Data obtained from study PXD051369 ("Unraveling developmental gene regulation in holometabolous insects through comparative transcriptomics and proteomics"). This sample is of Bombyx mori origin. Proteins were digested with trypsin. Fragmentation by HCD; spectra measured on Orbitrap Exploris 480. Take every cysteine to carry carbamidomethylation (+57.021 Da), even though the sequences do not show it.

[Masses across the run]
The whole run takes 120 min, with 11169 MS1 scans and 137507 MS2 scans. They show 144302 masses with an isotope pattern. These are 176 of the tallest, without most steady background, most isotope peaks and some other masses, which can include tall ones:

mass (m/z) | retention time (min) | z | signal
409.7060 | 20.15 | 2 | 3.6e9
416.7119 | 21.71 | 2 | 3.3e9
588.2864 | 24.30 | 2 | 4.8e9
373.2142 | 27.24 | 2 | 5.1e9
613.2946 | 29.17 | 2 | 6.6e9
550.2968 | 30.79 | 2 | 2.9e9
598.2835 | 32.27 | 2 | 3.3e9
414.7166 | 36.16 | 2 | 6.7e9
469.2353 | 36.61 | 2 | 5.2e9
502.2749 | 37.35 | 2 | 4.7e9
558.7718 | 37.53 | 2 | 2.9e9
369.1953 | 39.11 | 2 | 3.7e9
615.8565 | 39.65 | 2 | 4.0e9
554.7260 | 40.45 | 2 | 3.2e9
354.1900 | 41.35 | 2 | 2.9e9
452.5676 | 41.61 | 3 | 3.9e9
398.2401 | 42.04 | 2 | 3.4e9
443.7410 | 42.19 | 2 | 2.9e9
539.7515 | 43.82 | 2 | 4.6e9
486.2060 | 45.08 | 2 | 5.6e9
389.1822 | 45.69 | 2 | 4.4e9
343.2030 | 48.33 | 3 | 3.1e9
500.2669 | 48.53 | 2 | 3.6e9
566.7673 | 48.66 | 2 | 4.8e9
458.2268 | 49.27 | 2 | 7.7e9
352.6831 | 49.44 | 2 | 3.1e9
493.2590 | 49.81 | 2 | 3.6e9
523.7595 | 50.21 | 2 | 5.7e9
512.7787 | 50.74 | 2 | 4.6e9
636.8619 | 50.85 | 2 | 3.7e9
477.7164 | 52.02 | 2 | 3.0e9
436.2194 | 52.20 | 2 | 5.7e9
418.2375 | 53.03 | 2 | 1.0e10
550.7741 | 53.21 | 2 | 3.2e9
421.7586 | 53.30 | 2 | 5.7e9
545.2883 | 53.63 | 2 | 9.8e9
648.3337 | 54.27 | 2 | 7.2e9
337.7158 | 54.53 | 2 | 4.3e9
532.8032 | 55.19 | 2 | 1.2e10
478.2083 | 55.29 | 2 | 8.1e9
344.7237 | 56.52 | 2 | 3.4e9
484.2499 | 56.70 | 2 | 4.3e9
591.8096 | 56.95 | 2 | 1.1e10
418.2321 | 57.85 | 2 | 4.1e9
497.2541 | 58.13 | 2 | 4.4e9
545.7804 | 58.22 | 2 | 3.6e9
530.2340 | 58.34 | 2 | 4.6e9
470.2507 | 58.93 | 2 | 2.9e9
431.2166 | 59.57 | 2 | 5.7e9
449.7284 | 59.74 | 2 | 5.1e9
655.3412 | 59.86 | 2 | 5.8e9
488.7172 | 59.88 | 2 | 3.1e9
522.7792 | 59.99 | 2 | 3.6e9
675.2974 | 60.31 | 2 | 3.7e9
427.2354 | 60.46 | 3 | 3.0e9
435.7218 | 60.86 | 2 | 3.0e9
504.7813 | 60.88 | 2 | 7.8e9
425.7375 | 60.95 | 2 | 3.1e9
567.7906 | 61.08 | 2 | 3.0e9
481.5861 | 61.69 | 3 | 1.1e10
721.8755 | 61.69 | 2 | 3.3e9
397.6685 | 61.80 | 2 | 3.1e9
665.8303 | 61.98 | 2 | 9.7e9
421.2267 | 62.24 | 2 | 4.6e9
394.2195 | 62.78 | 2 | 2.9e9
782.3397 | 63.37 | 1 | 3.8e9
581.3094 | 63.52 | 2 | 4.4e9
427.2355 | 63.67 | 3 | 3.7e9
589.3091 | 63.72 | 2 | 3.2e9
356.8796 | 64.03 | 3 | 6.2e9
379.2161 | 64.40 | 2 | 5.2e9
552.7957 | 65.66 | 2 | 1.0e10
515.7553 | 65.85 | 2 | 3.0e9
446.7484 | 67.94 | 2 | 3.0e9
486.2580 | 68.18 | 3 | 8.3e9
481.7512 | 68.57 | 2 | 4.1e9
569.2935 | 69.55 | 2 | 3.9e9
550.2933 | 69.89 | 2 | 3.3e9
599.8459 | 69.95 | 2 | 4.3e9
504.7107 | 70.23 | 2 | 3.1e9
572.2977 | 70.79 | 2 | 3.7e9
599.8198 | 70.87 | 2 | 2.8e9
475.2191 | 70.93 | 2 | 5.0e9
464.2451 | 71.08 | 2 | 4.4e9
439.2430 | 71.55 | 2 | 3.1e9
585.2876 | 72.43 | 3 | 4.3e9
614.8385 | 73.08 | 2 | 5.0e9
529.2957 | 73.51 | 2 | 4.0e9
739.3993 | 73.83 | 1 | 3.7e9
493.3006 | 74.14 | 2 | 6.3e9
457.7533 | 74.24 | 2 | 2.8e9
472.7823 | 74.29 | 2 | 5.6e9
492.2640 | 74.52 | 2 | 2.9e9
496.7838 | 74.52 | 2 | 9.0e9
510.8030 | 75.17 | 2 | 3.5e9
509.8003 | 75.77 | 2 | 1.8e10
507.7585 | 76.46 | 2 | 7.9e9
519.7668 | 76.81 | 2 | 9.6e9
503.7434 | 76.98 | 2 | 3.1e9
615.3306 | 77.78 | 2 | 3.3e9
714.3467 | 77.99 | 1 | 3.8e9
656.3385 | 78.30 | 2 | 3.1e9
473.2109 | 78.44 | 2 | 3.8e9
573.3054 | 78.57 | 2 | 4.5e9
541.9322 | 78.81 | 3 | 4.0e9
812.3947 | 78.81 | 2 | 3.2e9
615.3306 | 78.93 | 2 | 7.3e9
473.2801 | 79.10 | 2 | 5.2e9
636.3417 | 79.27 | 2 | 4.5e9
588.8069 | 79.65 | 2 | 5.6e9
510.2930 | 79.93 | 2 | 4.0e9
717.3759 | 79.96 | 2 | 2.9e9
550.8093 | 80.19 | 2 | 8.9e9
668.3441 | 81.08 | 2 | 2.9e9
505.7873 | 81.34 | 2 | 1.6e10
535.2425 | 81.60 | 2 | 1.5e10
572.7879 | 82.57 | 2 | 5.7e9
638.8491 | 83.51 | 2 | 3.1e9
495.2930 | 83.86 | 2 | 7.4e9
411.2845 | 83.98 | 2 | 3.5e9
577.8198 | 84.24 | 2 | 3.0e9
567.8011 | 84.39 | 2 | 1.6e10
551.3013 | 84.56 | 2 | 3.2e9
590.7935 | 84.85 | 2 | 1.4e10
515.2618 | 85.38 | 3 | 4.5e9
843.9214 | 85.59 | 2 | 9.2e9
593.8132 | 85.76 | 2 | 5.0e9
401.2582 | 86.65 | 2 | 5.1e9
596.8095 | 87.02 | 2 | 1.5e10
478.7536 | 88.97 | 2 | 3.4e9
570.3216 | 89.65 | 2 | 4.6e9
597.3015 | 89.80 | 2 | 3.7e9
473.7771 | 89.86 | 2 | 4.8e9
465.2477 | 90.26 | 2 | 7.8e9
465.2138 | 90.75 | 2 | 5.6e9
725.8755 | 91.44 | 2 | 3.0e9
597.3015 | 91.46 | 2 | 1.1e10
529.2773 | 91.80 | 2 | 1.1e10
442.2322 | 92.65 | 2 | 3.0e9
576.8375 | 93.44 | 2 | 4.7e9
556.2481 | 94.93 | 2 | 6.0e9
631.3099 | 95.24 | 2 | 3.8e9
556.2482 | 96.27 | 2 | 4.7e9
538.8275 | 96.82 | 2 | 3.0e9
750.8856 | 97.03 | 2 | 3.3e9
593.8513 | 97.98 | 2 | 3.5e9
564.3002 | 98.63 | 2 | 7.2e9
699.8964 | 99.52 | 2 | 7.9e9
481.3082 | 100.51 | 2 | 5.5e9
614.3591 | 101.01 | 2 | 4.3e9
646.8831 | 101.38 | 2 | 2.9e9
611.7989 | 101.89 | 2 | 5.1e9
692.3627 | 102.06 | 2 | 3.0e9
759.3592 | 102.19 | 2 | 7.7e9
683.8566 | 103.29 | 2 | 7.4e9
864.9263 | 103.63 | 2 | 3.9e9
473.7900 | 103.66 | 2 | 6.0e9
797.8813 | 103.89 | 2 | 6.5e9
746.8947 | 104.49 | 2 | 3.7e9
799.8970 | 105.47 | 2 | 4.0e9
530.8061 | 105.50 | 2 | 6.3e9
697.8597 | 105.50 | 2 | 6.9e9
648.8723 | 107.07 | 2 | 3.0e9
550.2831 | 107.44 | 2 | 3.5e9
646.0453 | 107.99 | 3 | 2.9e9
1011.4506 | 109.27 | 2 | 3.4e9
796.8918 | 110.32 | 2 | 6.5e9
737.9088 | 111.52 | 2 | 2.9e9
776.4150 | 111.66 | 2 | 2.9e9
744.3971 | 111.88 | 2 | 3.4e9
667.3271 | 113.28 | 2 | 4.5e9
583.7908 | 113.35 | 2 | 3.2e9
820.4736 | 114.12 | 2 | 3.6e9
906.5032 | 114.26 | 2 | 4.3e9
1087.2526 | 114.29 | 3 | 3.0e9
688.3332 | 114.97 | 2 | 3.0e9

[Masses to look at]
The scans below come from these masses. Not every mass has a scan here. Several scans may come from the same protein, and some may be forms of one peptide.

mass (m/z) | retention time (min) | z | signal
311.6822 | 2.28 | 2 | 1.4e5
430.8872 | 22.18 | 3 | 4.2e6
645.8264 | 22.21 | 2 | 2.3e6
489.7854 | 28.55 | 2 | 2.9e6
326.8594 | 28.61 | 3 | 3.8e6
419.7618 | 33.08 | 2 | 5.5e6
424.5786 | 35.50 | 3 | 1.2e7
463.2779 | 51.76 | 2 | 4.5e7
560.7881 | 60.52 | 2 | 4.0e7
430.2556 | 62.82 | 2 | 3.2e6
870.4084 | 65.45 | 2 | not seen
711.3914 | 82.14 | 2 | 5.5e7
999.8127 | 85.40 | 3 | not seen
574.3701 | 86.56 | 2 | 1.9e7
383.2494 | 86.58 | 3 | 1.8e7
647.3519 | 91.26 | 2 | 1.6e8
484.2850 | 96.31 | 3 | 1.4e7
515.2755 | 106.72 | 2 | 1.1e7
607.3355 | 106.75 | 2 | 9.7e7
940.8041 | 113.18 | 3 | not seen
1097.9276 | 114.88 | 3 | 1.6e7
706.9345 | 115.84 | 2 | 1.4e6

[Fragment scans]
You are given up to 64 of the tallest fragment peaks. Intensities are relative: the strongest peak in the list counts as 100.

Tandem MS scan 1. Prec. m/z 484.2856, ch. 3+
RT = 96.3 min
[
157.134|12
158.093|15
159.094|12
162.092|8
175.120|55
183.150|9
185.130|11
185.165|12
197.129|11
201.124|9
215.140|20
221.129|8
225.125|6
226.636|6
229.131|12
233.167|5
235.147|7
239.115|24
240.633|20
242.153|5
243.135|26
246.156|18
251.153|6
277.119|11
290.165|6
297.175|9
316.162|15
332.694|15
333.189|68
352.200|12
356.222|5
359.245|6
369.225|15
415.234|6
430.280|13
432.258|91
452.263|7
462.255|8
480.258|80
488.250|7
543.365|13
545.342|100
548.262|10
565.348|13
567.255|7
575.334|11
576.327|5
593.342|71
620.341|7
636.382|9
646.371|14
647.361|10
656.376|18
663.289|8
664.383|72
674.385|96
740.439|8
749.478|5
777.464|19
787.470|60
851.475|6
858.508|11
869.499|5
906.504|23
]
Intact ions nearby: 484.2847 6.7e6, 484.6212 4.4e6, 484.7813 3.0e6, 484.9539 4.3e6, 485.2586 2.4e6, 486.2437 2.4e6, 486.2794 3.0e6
Top candidate: HTLQLALELVSAR
Chance of being right: 0.99
Interpreted peaks:
internal-LA-CO	157.134
y1-NH3+	158.093
y1+	175.120
internal-LA	185.130
internal-TL-H2O	197.129
internal-TL	215.140
internal-LE-H2O	225.125
y2-NH3+	229.131
b2+	239.115
b4++	240.633
internal-LQ	242.153
internal-LE	243.135
y2+	246.156
b5++	297.175
y3-NH3+	316.162
b6++	332.694
y3+	333.189
b3+	352.200
internal-LEL	356.222
y4-NH3+	415.234
y4+	432.258
a4+	452.263
b4+	480.258
y5+	545.342
a5+	565.348
b5-H2O+	575.334
b5+	593.342
a6+	636.382
b6-H2O+	646.371
y6-H2O+	656.376
b6+	664.383
y6+	674.385
b7+	777.464
y7+	787.470
y8+	858.508
b8+	906.504

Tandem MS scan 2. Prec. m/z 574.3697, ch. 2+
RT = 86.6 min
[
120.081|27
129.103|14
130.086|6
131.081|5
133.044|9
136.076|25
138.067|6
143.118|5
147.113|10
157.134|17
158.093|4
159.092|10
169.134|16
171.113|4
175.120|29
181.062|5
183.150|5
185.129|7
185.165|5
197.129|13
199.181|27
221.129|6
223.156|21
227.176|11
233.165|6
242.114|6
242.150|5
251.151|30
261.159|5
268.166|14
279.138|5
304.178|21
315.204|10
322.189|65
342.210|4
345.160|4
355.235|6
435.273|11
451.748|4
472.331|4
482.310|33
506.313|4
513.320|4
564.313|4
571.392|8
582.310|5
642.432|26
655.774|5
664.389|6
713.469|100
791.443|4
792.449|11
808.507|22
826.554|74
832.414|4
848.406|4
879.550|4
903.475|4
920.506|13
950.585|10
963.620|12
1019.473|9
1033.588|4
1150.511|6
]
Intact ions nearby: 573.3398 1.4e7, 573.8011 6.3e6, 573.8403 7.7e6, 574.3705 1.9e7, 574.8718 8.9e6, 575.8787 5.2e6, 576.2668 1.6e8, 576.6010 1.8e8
Top candidate: ALHLAAVLLAR
Chance of being right: 0.99
Interpreted peaks:
internal-AV-CO	143.118
a2+	157.134
y1-NH3+	158.093
internal-AV	171.113
y1+	175.120
b2+	185.129
internal-LH-CO	223.156
internal-AAV	242.150
internal-LH	251.151
b3-H2O+	304.178
b3+	322.189
internal-LAAV	355.235
b4+	435.273
y9++	482.310
b5+	506.313
y5+	571.392
y6+	642.432
y7+	713.469
y8+	826.554
y9+	963.620
Probable co-eluting peptide: ILALCMGNHELYMR (3+), giving b2+ 227.176, y4+ 582.310, y6+ 848.406, y8+ 1019.473, y9+ 1150.511

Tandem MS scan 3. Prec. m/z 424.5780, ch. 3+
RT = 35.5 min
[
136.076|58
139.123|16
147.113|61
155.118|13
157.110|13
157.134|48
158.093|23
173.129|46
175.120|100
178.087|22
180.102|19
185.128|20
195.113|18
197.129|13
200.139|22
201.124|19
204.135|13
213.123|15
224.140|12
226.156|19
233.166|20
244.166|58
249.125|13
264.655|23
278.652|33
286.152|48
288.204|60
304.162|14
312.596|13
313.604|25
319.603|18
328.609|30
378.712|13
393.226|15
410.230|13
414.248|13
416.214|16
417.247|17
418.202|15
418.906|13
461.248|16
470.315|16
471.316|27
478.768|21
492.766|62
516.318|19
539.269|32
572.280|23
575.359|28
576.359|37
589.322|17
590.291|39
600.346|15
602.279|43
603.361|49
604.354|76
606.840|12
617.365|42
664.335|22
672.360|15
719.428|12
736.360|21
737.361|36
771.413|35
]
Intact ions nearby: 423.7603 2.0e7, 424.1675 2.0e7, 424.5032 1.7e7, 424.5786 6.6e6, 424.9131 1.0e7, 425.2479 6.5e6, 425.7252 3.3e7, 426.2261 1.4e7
Top candidate: RRNEVTVELR
Chance of being right: 0.99
Interpreted peaks:
b2++	157.110
y1-NH3+	158.093
y1+	175.120
b4++	278.652
y2+	288.204
b6++	378.712
b3-NH3+	410.230
y3+	417.247
parent-NH3+++	418.906
b8++	492.766
y4+	516.318
b4-NH3+	539.269
y5+	617.365

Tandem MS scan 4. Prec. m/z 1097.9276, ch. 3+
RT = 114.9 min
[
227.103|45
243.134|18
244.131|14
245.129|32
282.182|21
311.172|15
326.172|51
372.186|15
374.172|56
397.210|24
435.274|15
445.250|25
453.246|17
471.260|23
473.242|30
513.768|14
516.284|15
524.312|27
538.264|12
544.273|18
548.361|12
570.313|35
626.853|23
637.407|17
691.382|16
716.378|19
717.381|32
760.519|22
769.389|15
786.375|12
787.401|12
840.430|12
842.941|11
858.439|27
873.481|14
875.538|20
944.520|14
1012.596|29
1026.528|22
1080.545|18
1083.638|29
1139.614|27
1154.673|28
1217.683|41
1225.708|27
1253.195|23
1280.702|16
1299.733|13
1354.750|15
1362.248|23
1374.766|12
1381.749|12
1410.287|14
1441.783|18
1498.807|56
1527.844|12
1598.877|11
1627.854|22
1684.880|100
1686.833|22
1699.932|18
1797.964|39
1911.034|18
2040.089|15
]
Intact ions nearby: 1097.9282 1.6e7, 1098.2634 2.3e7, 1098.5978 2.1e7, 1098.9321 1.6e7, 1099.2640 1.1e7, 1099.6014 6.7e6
Top candidate: FPEVAGSVAPALLELLGEGSEAAAHDVLLFLR
Chance of being right: 0.95
Interpreted peaks:
internal-PE	227.103
internal-LE	243.134
internal-GSV	244.131
b2+	245.129
internal-PAL	282.182
internal-PEV	326.172
b3+	374.172
internal-PEVA	397.210
y3+	435.274
a4+	445.250
b4+	473.242
a5+	516.284
internal-PALLE	524.312
b5+	544.273
y4+	548.361
y6+	760.519
b8-H2O+	769.389
b8+	787.401
b9-H2O+	840.430
y16++	842.941
b9+	858.439
y7+	875.538
y8+	1012.596
b11+	1026.528
y9+	1083.638
b12+	1139.614
y10+	1154.673
y23++	1217.683
y11+	1225.708
y24++	1253.195
y12+	1354.750
y27++	1374.766
b14+	1381.749
y28++	1410.287
y13+	1441.783
y14+	1498.807
y15+	1627.854
y16+	1684.880
y17+	1797.964
y18+	1911.034
y19+	2040.089

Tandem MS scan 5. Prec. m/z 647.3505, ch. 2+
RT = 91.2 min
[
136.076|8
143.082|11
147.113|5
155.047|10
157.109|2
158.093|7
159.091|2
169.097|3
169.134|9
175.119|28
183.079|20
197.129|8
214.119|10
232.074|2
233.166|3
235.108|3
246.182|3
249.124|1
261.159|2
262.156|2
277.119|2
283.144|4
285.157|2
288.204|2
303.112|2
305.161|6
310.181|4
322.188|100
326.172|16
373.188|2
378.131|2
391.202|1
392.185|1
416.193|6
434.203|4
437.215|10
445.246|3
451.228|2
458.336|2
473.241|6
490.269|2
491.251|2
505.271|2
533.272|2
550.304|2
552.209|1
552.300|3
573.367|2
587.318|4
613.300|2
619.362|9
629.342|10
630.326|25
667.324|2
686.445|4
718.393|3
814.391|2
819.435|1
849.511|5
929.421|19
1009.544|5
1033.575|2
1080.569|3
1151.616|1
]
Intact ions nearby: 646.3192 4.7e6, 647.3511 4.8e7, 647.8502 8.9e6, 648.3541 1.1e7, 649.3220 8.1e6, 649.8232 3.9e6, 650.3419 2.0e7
Top candidate: AAAACYIDLVVK
Chance of being right: 0.90
Interpreted peaks:
immonium Y	136.076
b2+	143.082
y1+	147.113
b3+	214.119
y2+	246.182
b4+	285.157
y4+	458.336
y8++	505.271
y5+	573.367
y6+	686.445
y7+	849.511
y8+	1009.544
y9+	1080.569
y10+	1151.616

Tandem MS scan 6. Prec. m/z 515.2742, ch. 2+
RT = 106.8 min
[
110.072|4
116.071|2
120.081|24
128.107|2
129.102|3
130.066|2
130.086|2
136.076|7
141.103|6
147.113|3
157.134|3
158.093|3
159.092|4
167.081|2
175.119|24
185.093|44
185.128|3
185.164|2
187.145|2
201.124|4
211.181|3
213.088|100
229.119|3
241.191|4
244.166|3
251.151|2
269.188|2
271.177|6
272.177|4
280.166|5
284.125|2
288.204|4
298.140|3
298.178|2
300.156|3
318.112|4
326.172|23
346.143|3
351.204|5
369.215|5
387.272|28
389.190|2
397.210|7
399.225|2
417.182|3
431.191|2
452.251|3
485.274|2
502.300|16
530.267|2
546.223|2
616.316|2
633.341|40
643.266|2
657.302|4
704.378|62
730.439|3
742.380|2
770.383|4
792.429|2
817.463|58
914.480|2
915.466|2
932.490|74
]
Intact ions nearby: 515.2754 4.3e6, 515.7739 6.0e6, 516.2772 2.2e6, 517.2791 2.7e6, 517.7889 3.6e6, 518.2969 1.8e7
Top candidate: PDLAMDVLR
Chance of being right: 0.99
Interpreted peaks:
internal-LA-CO	157.134
y1-NH3+	158.093
y1+	175.119
a2+	185.093
internal-LA	185.128
internal-DL-CO	201.124
b2+	213.088
internal-DL	229.119
y2-NH3+	271.177
y2+	288.204
a3+	298.178
internal-DLA	300.156
internal-AMD	318.112
b3+	326.172
internal-MDV	346.143
a4+	369.215
y3+	387.272
b4+	397.210
internal-AMDV	417.182
y4-NH3+	485.274
y4+	502.300
y5-NH3+	616.316
y5+	633.341
y6+	704.378
y7+	817.463
y8-H2O+	914.480
y8-NH3+	915.466
y8+	932.490

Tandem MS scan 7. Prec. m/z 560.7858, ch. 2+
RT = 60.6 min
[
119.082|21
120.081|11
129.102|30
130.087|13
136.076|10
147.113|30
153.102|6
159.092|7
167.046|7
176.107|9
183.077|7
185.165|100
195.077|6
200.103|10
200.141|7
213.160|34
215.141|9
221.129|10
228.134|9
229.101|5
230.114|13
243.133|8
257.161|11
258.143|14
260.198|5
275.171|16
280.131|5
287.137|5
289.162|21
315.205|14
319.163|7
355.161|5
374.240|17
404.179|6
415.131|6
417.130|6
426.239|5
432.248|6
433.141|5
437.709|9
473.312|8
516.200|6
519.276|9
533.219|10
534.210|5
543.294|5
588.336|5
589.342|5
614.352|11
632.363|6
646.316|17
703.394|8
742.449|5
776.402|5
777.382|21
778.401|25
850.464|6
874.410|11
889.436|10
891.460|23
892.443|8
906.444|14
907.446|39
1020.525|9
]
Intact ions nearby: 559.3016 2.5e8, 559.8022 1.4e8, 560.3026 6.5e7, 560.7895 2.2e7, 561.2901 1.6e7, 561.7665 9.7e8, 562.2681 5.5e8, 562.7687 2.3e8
Top candidate: TQGMALSLGDK
Chance of being right: 0.99
Interpreted peaks:
y1-H2O+	129.102
y1-NH3+	130.087
y1+	147.113
b2+	230.114
b3+	287.137
y3+	319.163
y4+	432.248
y5+	519.276
y6-H2O+	614.352
y6+	632.363
y7+	703.394
y9+	891.460
Probable co-eluting peptide: VLEGMDVVQK (2+), giving b2+ 213.160, y2+ 275.171, y3+ 374.240, y4+ 473.312, y5+ 588.336, y7+ 776.402

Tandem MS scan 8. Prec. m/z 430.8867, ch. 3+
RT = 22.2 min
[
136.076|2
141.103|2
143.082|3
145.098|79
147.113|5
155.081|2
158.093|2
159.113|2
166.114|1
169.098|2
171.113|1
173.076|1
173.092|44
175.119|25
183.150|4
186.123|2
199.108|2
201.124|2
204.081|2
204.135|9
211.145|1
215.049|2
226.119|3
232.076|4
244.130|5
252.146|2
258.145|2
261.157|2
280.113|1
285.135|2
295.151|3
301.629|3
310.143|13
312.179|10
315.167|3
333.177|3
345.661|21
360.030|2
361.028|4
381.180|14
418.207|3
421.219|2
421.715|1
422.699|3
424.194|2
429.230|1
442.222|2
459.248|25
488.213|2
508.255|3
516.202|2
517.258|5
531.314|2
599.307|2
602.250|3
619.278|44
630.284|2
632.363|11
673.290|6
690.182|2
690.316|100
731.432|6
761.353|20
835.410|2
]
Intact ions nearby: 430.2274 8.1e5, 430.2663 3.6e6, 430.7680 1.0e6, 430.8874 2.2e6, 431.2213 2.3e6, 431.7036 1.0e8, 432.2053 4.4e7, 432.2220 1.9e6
Top candidate: ASHQKPADPTPAA
Chance of being right: 0.90
Interpreted peaks:
y2-H2O+	143.082
y3+	258.145
b8++	418.207
b4+	424.194
b10-H2O++	508.255
b10++	517.258
b8+	835.410

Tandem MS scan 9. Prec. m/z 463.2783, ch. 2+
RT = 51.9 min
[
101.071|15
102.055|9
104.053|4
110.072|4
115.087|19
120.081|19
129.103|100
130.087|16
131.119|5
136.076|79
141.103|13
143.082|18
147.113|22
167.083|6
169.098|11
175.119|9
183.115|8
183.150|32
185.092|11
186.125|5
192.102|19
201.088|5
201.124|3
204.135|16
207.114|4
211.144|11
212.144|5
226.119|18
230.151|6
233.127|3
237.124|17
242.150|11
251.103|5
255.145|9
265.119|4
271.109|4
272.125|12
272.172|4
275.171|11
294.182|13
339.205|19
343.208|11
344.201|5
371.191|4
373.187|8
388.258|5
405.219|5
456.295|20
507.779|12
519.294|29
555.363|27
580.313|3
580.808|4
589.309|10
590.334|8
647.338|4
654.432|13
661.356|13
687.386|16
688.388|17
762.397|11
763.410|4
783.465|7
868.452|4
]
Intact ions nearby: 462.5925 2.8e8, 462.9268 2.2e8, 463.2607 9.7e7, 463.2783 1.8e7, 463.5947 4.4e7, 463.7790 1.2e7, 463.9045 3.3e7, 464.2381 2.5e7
Top candidate: AAEVVLAPR
Chance of being right: 0.99
Interpreted peaks:
immonium E	102.055
a2+	115.087
b2+	143.082
y1+	175.119
y2-NH3+	255.145
b3+	272.125
y2+	272.172
y3+	343.208
b4+	371.191
y4+	456.295
y5+	555.363
y6+	654.432

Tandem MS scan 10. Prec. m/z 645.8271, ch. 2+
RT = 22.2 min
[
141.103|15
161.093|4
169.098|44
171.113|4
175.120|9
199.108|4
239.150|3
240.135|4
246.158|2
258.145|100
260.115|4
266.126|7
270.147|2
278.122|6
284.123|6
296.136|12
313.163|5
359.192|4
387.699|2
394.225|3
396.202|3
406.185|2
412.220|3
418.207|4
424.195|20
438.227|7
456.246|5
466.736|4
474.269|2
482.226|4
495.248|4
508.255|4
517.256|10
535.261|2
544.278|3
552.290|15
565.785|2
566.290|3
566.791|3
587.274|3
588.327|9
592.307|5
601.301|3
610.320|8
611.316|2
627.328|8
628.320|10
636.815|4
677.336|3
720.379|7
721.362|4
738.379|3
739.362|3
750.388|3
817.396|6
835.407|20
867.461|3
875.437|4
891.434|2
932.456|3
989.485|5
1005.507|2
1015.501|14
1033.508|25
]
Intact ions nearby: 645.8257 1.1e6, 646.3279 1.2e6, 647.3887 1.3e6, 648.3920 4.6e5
Same neutral mass as scan 8, at another charge and at about the same time. Recurring here: scan 8's b4+, b8+, b8++, b10++ and y3+.
Top candidate: ASHQKPADPTPAA
Chance of being right: 0.99
Interpreted peaks:
internal-PA-CO	141.103
y2+	161.093
internal-PA	169.098
internal-PT-CO	171.113
internal-PT	199.108
y3-H2O+	240.135
y3+	258.145
internal-HQ	266.126
internal-TPA	270.147
b3-H2O+	278.122
internal-PAD	284.123
b3+	296.136
y4+	359.192
a4+	396.202
b4-H2O+	406.185
internal-KPAD	412.220
b8++	418.207
b4+	424.195
y5+	456.246
b9++	466.736
internal-PADPT	482.226
b10-H2O++	508.255
b10++	517.256
b5-NH3+	535.261
b5+	552.290
b11++	565.785
b11++ M+1	566.290
y11++	566.791
b12++	601.301
parent-H2O++	636.815
b7+	720.379
y8+	739.362
b8-H2O+	817.396
b8+	835.407
y9+	867.461
b9+	932.456
a10+	1005.507
b10-H2O+	1015.501
b10+	1033.508

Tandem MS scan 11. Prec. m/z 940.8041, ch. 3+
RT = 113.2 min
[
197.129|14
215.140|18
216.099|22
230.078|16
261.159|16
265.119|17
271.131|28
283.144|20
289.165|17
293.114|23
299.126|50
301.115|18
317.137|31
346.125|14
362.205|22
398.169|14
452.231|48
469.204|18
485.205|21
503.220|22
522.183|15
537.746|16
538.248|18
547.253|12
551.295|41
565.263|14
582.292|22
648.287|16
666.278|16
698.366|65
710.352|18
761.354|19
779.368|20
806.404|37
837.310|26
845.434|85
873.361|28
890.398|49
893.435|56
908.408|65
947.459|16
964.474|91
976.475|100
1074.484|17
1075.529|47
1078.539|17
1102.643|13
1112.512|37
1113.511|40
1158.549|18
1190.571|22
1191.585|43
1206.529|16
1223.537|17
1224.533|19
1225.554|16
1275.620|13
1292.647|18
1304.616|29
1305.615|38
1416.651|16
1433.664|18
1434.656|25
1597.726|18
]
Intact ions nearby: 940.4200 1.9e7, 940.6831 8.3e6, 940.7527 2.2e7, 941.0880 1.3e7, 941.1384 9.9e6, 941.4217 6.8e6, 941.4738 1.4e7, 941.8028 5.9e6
Top candidate: ADNPALQFETAWALTNIASGTSAQTNK
Chance of being right: 0.99
Interpreted peaks:
internal-ASG	216.099
y2+	261.159
b3+	301.115
y3+	362.205
b4+	398.169
b5+	469.204
b6-NH3+	565.263
b6+	582.292
b7+	710.352
y8+	806.404
y9+	893.435
y10-NH3+	947.459
y10+	964.474
b11+	1158.549
y12+	1191.585
y13-NH3+	1275.620
y13+	1292.647

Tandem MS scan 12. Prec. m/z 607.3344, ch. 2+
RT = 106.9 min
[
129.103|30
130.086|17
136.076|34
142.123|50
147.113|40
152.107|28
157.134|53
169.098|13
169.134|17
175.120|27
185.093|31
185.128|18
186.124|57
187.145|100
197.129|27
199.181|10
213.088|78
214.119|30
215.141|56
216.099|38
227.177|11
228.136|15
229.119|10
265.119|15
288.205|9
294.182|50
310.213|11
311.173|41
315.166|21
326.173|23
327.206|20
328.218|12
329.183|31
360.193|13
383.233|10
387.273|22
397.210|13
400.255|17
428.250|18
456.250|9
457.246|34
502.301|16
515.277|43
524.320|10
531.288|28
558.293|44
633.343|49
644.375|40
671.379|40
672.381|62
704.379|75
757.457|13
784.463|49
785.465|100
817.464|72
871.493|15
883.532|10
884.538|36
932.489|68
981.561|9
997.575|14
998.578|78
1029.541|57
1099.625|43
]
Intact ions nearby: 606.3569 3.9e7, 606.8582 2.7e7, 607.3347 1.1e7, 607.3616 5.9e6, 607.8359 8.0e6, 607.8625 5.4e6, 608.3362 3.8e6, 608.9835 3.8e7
Compared with scan 6, this peptide measures about 184.12 Da heavier. The two peak together, so the shorter may have broken off the longer in the ion source. Shared peaks include scan 6's y1+, y2+, y3+, y4+, y5+, y6+, y7+ and y8+. Shifted by that mass: that scan's b2+ to 397.210 (b4+ here).
Top candidate: ALPDLAMDVLR
Chance of being right: 0.99
Interpreted peaks:
a2+	157.134
y1+	175.120
b2+	185.128
y2+	288.205
internal-LPD	326.173
y3+	387.273
b4+	397.210
y4+	502.301
y9++	515.277
y5+	633.343
y6+	704.379
y7+	817.464
y8+	932.489
y9+	1029.541
Probable co-eluting peptide: LTNVLLTYFK (2+), giving y1+ 147.113, b2+ 215.141, y2+ 294.182, b3+ 329.183, b4+ 428.250, y3+ 457.246, y4+ 558.293, y5+ 671.379, y6+ 784.463, y7+ 883.532, y8+ 997.575

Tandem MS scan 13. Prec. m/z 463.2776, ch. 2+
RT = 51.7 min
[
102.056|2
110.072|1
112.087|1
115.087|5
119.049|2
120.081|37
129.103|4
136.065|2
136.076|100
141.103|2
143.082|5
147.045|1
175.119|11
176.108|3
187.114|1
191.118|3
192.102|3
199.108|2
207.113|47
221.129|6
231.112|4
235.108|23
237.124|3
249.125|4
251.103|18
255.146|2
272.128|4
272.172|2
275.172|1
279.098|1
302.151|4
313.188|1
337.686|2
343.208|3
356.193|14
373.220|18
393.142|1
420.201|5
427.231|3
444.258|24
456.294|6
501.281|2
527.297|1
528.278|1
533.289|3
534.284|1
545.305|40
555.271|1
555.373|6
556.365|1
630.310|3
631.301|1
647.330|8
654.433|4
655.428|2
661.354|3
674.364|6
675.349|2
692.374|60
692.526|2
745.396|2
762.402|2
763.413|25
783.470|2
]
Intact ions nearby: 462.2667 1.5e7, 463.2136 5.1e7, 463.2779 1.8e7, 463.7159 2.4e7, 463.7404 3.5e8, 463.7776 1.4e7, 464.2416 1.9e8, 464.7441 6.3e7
Same precursor as scan 9 and at about the same time. The peaks in common include that scan's b2+, b3+, y1+, y2+, y3+, y4+ and y6+.
Top candidate: AAEVVLAPR
Chance of being right: 0.90
Interpreted peaks:
immonium E	102.056
immonium R-NH3	112.087
a2+	115.087
b2+	143.082
y1+	175.119
y2-NH3+	255.146
b3+	272.128
y2+	272.172
y3+	343.208
y4+	456.294
y6+	654.433
y7+	783.470

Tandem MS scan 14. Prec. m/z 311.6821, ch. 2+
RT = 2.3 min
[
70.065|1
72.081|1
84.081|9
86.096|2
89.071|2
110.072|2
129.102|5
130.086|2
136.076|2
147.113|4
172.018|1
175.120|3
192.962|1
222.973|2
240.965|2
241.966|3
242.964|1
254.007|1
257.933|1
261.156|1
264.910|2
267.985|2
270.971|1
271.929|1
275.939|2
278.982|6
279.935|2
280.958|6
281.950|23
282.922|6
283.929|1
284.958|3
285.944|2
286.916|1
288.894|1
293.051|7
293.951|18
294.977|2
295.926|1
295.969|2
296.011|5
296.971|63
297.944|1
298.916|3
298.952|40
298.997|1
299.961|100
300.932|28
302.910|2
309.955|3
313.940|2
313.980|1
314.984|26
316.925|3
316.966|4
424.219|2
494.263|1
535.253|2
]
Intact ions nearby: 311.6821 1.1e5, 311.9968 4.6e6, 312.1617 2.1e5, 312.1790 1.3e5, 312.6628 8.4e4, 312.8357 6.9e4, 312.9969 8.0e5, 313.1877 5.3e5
Top candidate: unknown

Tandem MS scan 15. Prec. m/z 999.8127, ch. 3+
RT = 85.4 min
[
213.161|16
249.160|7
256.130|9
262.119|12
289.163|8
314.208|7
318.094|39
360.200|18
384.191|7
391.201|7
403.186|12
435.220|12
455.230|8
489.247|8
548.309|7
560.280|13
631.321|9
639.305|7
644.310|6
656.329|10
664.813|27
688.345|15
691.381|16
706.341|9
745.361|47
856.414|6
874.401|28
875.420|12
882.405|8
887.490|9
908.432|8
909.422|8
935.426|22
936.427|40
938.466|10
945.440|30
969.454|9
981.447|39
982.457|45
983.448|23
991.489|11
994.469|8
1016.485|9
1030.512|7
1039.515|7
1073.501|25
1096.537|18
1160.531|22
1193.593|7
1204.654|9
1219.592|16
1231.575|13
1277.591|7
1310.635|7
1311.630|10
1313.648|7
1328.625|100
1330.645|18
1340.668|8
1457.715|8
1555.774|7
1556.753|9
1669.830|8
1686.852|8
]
Top candidate: LVTSDGTYATQSAFNLPASGAAEGGAAEGGAR
Chance of being right: 0.99
Interpreted peaks:
b2+	213.161
internal-PAS	256.130
internal-FN	262.119
b3+	314.208
y4+	360.200
internal-PASGA	384.191
internal-VTSD	403.186
internal-PASGAA	455.230
y5+	489.247
y6+	560.280
y7+	631.321
b7-H2O+	656.329
y16++	664.813
y8+	688.345
y9+	745.361
y10+	874.401
b9+	908.432
y11+	945.440
b10-H2O+	991.489
y12+	1016.485
y13+	1073.501
y14+	1160.531
y15+	1231.575
b13-H2O+	1277.591
y16+	1328.625
y18+	1555.774
b15+	1556.753
b16+	1669.830

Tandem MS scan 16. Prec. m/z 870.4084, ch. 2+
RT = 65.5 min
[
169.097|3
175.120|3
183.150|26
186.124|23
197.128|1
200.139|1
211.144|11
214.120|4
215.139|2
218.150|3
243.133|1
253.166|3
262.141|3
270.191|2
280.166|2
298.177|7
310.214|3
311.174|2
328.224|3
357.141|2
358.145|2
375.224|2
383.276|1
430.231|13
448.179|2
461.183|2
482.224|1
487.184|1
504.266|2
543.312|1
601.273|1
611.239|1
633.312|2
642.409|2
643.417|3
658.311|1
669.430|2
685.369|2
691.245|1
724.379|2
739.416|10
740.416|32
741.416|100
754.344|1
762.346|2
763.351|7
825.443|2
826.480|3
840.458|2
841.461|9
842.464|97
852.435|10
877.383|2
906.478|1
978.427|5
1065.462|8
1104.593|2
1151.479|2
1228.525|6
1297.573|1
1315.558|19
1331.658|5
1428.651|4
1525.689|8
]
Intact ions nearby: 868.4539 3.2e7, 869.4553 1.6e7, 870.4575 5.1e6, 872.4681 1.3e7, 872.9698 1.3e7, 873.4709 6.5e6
Top candidate: NVPISYSTDEEEIDK picked at isotope +1
Chance of being right: 0.99
Interpreted peaks:
a2+	186.124
b2+	214.120
y2+	262.141
internal-PIS-H2O	280.166
internal-PIS	298.177
internal-VPI	310.214
b3+	311.174
y3+	375.224
y4+	504.266
y5+	633.312
y13-H2O++	754.344
y6+	762.346
y13++	763.351
y7+	877.383
y8+	978.427
y9+	1065.462
y10+	1228.525
y11+	1315.558
y12+	1428.651
y13+	1525.689

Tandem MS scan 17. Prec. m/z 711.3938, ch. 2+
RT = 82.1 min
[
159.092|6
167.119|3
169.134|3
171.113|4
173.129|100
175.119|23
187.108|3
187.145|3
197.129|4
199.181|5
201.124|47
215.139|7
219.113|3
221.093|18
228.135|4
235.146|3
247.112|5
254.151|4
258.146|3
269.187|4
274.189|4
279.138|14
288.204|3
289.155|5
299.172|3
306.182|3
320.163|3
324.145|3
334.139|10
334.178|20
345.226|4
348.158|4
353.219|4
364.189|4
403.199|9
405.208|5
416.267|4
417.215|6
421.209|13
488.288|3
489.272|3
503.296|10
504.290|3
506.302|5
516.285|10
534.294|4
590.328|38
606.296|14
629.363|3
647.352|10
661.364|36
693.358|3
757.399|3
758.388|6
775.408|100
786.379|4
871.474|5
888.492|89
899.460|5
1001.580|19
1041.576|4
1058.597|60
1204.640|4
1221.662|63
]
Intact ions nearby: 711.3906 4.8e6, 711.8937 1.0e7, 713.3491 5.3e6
Top candidate: TVYGLLNASSAAVR
Chance of being right: 0.99
Interpreted peaks:
internal-GL	171.113
a2+	173.129
y1+	175.119
b2+	201.124
internal-YG	221.093
internal-LN	228.135
y2+	274.189
internal-LNA	299.172
internal-VYG	320.163
internal-YGL	334.178
y3+	345.226
b3+	364.189
b4-H2O+	403.199
y4+	416.267
b4+	421.209
y5+	503.296
a5+	506.302
b5-H2O+	516.285
b5+	534.294
y6+	590.328
b6-H2O+	629.363
y7+	661.364
y8-H2O+	757.399
y8-NH3+	758.388
y8+	775.408
y9-NH3+	871.474
y9+	888.492
y10+	1001.580
y11-NH3+	1041.576
y11+	1058.597
y12-NH3+	1204.640
y12+	1221.662

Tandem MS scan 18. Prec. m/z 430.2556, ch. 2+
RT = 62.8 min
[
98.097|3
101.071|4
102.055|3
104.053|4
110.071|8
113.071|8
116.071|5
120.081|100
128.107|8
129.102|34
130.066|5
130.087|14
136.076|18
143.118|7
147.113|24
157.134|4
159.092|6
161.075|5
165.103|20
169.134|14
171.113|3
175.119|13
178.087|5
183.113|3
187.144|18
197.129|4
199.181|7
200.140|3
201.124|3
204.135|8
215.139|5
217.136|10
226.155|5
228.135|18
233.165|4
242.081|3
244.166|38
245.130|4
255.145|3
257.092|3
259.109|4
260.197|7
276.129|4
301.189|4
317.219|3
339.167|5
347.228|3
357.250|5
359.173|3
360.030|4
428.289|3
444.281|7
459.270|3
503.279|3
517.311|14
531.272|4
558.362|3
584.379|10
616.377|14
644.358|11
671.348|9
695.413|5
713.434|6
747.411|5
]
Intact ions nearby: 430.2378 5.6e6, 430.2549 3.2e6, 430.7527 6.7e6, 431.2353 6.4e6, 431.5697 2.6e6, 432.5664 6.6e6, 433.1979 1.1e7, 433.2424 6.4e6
Top candidate: FQGVALPK
Chance of being right: 0.99
Interpreted peaks:
immonium Q	101.071
immonium F	120.081
y1-H2O+	129.102
y1-NH3+	130.087
y1+	147.113
y2-H2O+	226.155
internal-GVA	228.135
y2+	244.166
b2-NH3+	259.109
y3+	357.250
y4+	428.289
y6+	584.379
y7-NH3+	695.413

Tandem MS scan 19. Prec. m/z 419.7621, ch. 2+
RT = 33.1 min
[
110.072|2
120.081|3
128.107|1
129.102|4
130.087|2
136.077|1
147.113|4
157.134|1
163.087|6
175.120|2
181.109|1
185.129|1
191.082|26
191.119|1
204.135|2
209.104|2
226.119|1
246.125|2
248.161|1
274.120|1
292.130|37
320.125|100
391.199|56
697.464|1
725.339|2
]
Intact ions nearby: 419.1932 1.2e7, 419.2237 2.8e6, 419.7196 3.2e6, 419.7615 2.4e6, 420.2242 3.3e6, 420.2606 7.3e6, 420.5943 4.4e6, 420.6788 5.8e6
Top candidate: LAVTAVHK
Chance of being right: 0.30
Interpreted peaks:
immonium H	110.072
y1-H2O+	129.102
y1-NH3+	130.087
y1+	147.113
a2+	157.134
b2+	185.129

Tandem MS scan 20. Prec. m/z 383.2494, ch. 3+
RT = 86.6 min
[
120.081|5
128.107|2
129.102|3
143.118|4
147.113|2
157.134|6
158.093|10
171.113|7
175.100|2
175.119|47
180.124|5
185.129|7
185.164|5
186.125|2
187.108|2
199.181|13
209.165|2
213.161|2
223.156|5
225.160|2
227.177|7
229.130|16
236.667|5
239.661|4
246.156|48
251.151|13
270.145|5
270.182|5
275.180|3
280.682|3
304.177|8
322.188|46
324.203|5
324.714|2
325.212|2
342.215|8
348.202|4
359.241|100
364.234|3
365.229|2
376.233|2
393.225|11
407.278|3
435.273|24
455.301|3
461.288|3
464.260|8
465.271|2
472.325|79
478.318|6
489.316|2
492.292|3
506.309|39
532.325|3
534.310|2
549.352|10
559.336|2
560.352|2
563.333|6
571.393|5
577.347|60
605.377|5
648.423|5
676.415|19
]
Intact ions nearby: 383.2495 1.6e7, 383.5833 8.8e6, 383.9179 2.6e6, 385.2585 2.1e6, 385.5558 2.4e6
The same neutral mass as scan 2, at another charge and at about the same time. The peaks in common include scan 2's b2+, b3+, b4+, b5+, y1+ and y5+.
Top candidate: ALHLAAVLLAR
Chance of being right: 0.99
Interpreted peaks:
internal-AV-CO	143.118
a2+	157.134
y1-NH3+	158.093
internal-AV	171.113
y1+	175.119
y3++	180.124
b2+	185.129
internal-VL-CO	185.164
internal-LL-CO	199.181
internal-VL	213.161
internal-LH-CO	223.156
internal-LL	227.177
y2-NH3+	229.130
y4++	236.667
y2+	246.156
internal-LH	251.151
b3-H2O+	304.177
b3+	322.188
y3-NH3+	342.215
y3+	359.241
internal-LHL	364.234
internal-HLAA	393.225
a4+	407.278
b4+	435.273
y4-NH3+	455.301
y4+	472.325
a5+	478.318
b5+	506.309
a6+	549.352
b6-H2O+	559.336
y5+	571.393
b6+	577.347
a7+	648.423
b7+	676.415

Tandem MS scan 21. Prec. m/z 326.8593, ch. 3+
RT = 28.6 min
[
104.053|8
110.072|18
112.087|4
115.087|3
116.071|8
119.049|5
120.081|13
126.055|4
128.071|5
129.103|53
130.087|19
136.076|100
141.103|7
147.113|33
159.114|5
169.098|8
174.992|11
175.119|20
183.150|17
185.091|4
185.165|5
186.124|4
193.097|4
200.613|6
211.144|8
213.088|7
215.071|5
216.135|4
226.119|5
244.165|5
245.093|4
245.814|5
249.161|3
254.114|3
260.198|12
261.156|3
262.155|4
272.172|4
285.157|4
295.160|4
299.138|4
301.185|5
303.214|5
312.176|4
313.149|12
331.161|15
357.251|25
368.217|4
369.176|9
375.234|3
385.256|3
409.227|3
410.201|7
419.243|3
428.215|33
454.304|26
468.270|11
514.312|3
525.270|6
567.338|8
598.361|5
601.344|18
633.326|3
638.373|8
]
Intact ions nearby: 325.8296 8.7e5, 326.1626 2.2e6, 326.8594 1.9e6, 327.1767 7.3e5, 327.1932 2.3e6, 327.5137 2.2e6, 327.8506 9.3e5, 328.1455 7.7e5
Top candidate: SKDPPPPLK
Chance of being right: 0.99
Interpreted peaks:
y1-H2O+	129.103
y1-NH3+	130.087
y1+	147.113
b2+	216.135
y2+	260.198
b3-H2O+	313.149
b3+	331.161
y3+	357.251
b4-H2O+	410.201
b4+	428.215
y4+	454.304
b5+	525.270

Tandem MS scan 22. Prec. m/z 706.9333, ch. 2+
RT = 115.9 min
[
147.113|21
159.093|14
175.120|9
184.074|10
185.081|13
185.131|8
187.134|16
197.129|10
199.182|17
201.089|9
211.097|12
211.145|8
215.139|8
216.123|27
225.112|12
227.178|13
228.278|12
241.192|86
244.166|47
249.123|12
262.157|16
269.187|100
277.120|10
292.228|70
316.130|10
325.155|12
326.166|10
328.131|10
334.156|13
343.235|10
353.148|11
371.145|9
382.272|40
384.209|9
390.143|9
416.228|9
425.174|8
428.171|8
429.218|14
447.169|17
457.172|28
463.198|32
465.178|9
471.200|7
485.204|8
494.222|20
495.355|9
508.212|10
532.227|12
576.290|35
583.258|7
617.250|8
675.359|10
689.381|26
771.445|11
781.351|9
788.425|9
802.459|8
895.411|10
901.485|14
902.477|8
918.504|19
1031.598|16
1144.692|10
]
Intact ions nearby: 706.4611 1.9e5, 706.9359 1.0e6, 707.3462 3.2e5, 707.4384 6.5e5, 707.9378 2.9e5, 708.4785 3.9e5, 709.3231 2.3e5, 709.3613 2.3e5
Top candidate: [Acetyl]-LLLIFWEIVPK
Chance of being right: 0.85
Interpreted peaks:
y1+	147.113
immonium W	159.093
a2+	241.192
y2+	244.166
b2+	269.187
y3+	343.235
b3+	382.272
internal-WEI	429.218
internal-FWE	463.198
b4+	495.355
y6+	771.445
y7-NH3+	901.485
y7+	918.504
y8+	1031.598
y9+	1144.692

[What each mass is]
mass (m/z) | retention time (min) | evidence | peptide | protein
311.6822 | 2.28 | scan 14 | not assigned | -
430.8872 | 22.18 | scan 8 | ASHQKPADPTPAA | Coatomer subunit beta (A0A8R2M0I2)
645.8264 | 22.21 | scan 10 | ASHQKPADPTPAA | Coatomer subunit beta (A0A8R2M0I2)
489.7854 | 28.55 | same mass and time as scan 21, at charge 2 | SKDPPPPLK | Importin subunit alpha (Q1HQC3)
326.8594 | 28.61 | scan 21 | SKDPPPPLK | Importin subunit alpha (Q1HQC3)
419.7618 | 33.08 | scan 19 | LAVTAVHK (only a guess) | 39S ribosomal protein L39, mitochondrial (A0A8R2M3P6), if the peptide is right
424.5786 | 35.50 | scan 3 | RRNEVTVELR | Importin subunit alpha (Q1HQC3)
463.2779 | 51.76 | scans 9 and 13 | AAEVVLAPR | Coatomer subunit beta (A0A8R2M0I2)
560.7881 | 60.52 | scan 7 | TQGMALSLGDK | Coatomer subunit beta (A0A8R2M0I2)
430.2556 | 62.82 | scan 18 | FQGVALPK | 39S ribosomal protein L39, mitochondrial (A0A8R2M3P6)
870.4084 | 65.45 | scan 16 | NVPISYSTDEEEIDK picked at isotope +1 | Importin subunit alpha (Q1HQC3)
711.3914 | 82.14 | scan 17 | TVYGLLNASSAAVR | Coatomer subunit beta (A0A8R2M0I2)
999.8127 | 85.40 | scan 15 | LVTSDGTYATQSAFNLPASGAAEGGAAEGGAR | Coatomer subunit beta (A0A8R2M0I2)
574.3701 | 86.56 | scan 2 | ALHLAAVLLAR | Coatomer subunit beta (A0A8R2M0I2)
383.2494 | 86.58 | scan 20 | ALHLAAVLLAR | Coatomer subunit beta (A0A8R2M0I2)
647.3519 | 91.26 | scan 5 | AAAACYIDLVVK | Coatomer subunit beta (A0A8R2M0I2)
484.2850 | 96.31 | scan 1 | HTLQLALELVSAR | Coatomer subunit beta (A0A8R2M0I2)
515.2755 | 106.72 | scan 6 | PDLAMDVLR | Coatomer subunit beta (A0A8R2M0I2)
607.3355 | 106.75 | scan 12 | ALPDLAMDVLR | Coatomer subunit beta (A0A8R2M0I2)
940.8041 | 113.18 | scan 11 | ADNPALQFETAWALTNIASGTSAQTNK | Importin subunit alpha (Q1HQC3)
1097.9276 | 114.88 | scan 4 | FPEVAGSVAPALLELLGEGSEAAAHDVLLFLR | Coatomer subunit beta (A0A8R2M0I2)
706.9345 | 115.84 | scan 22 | [Acetyl]-LLLIFWEIVPK | Coatomer subunit beta (A0A8R2M0I2)

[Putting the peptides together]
- Scans 1, 2, 4, 5, 6, 7, 8, 9, 10, 12, 13, 15, 17, 20 and 22: 12 peptides of Coatomer subunit beta (100379188, A0A8R2M0I2). These scans cover residues 77-87, 248-261, 280-291, 319-329, 341-353, 395-426, 504-535, 570-580, 768-776, 928-938 and 945-957 of its 957 residues.
- Scans 3, 11, 16 and 21: 4 peptides of Importin subunit alpha (732872, Q1HQC3). These scans cover residues 26-35, 48-62, 123-149 and 227-235 of its 516 residues.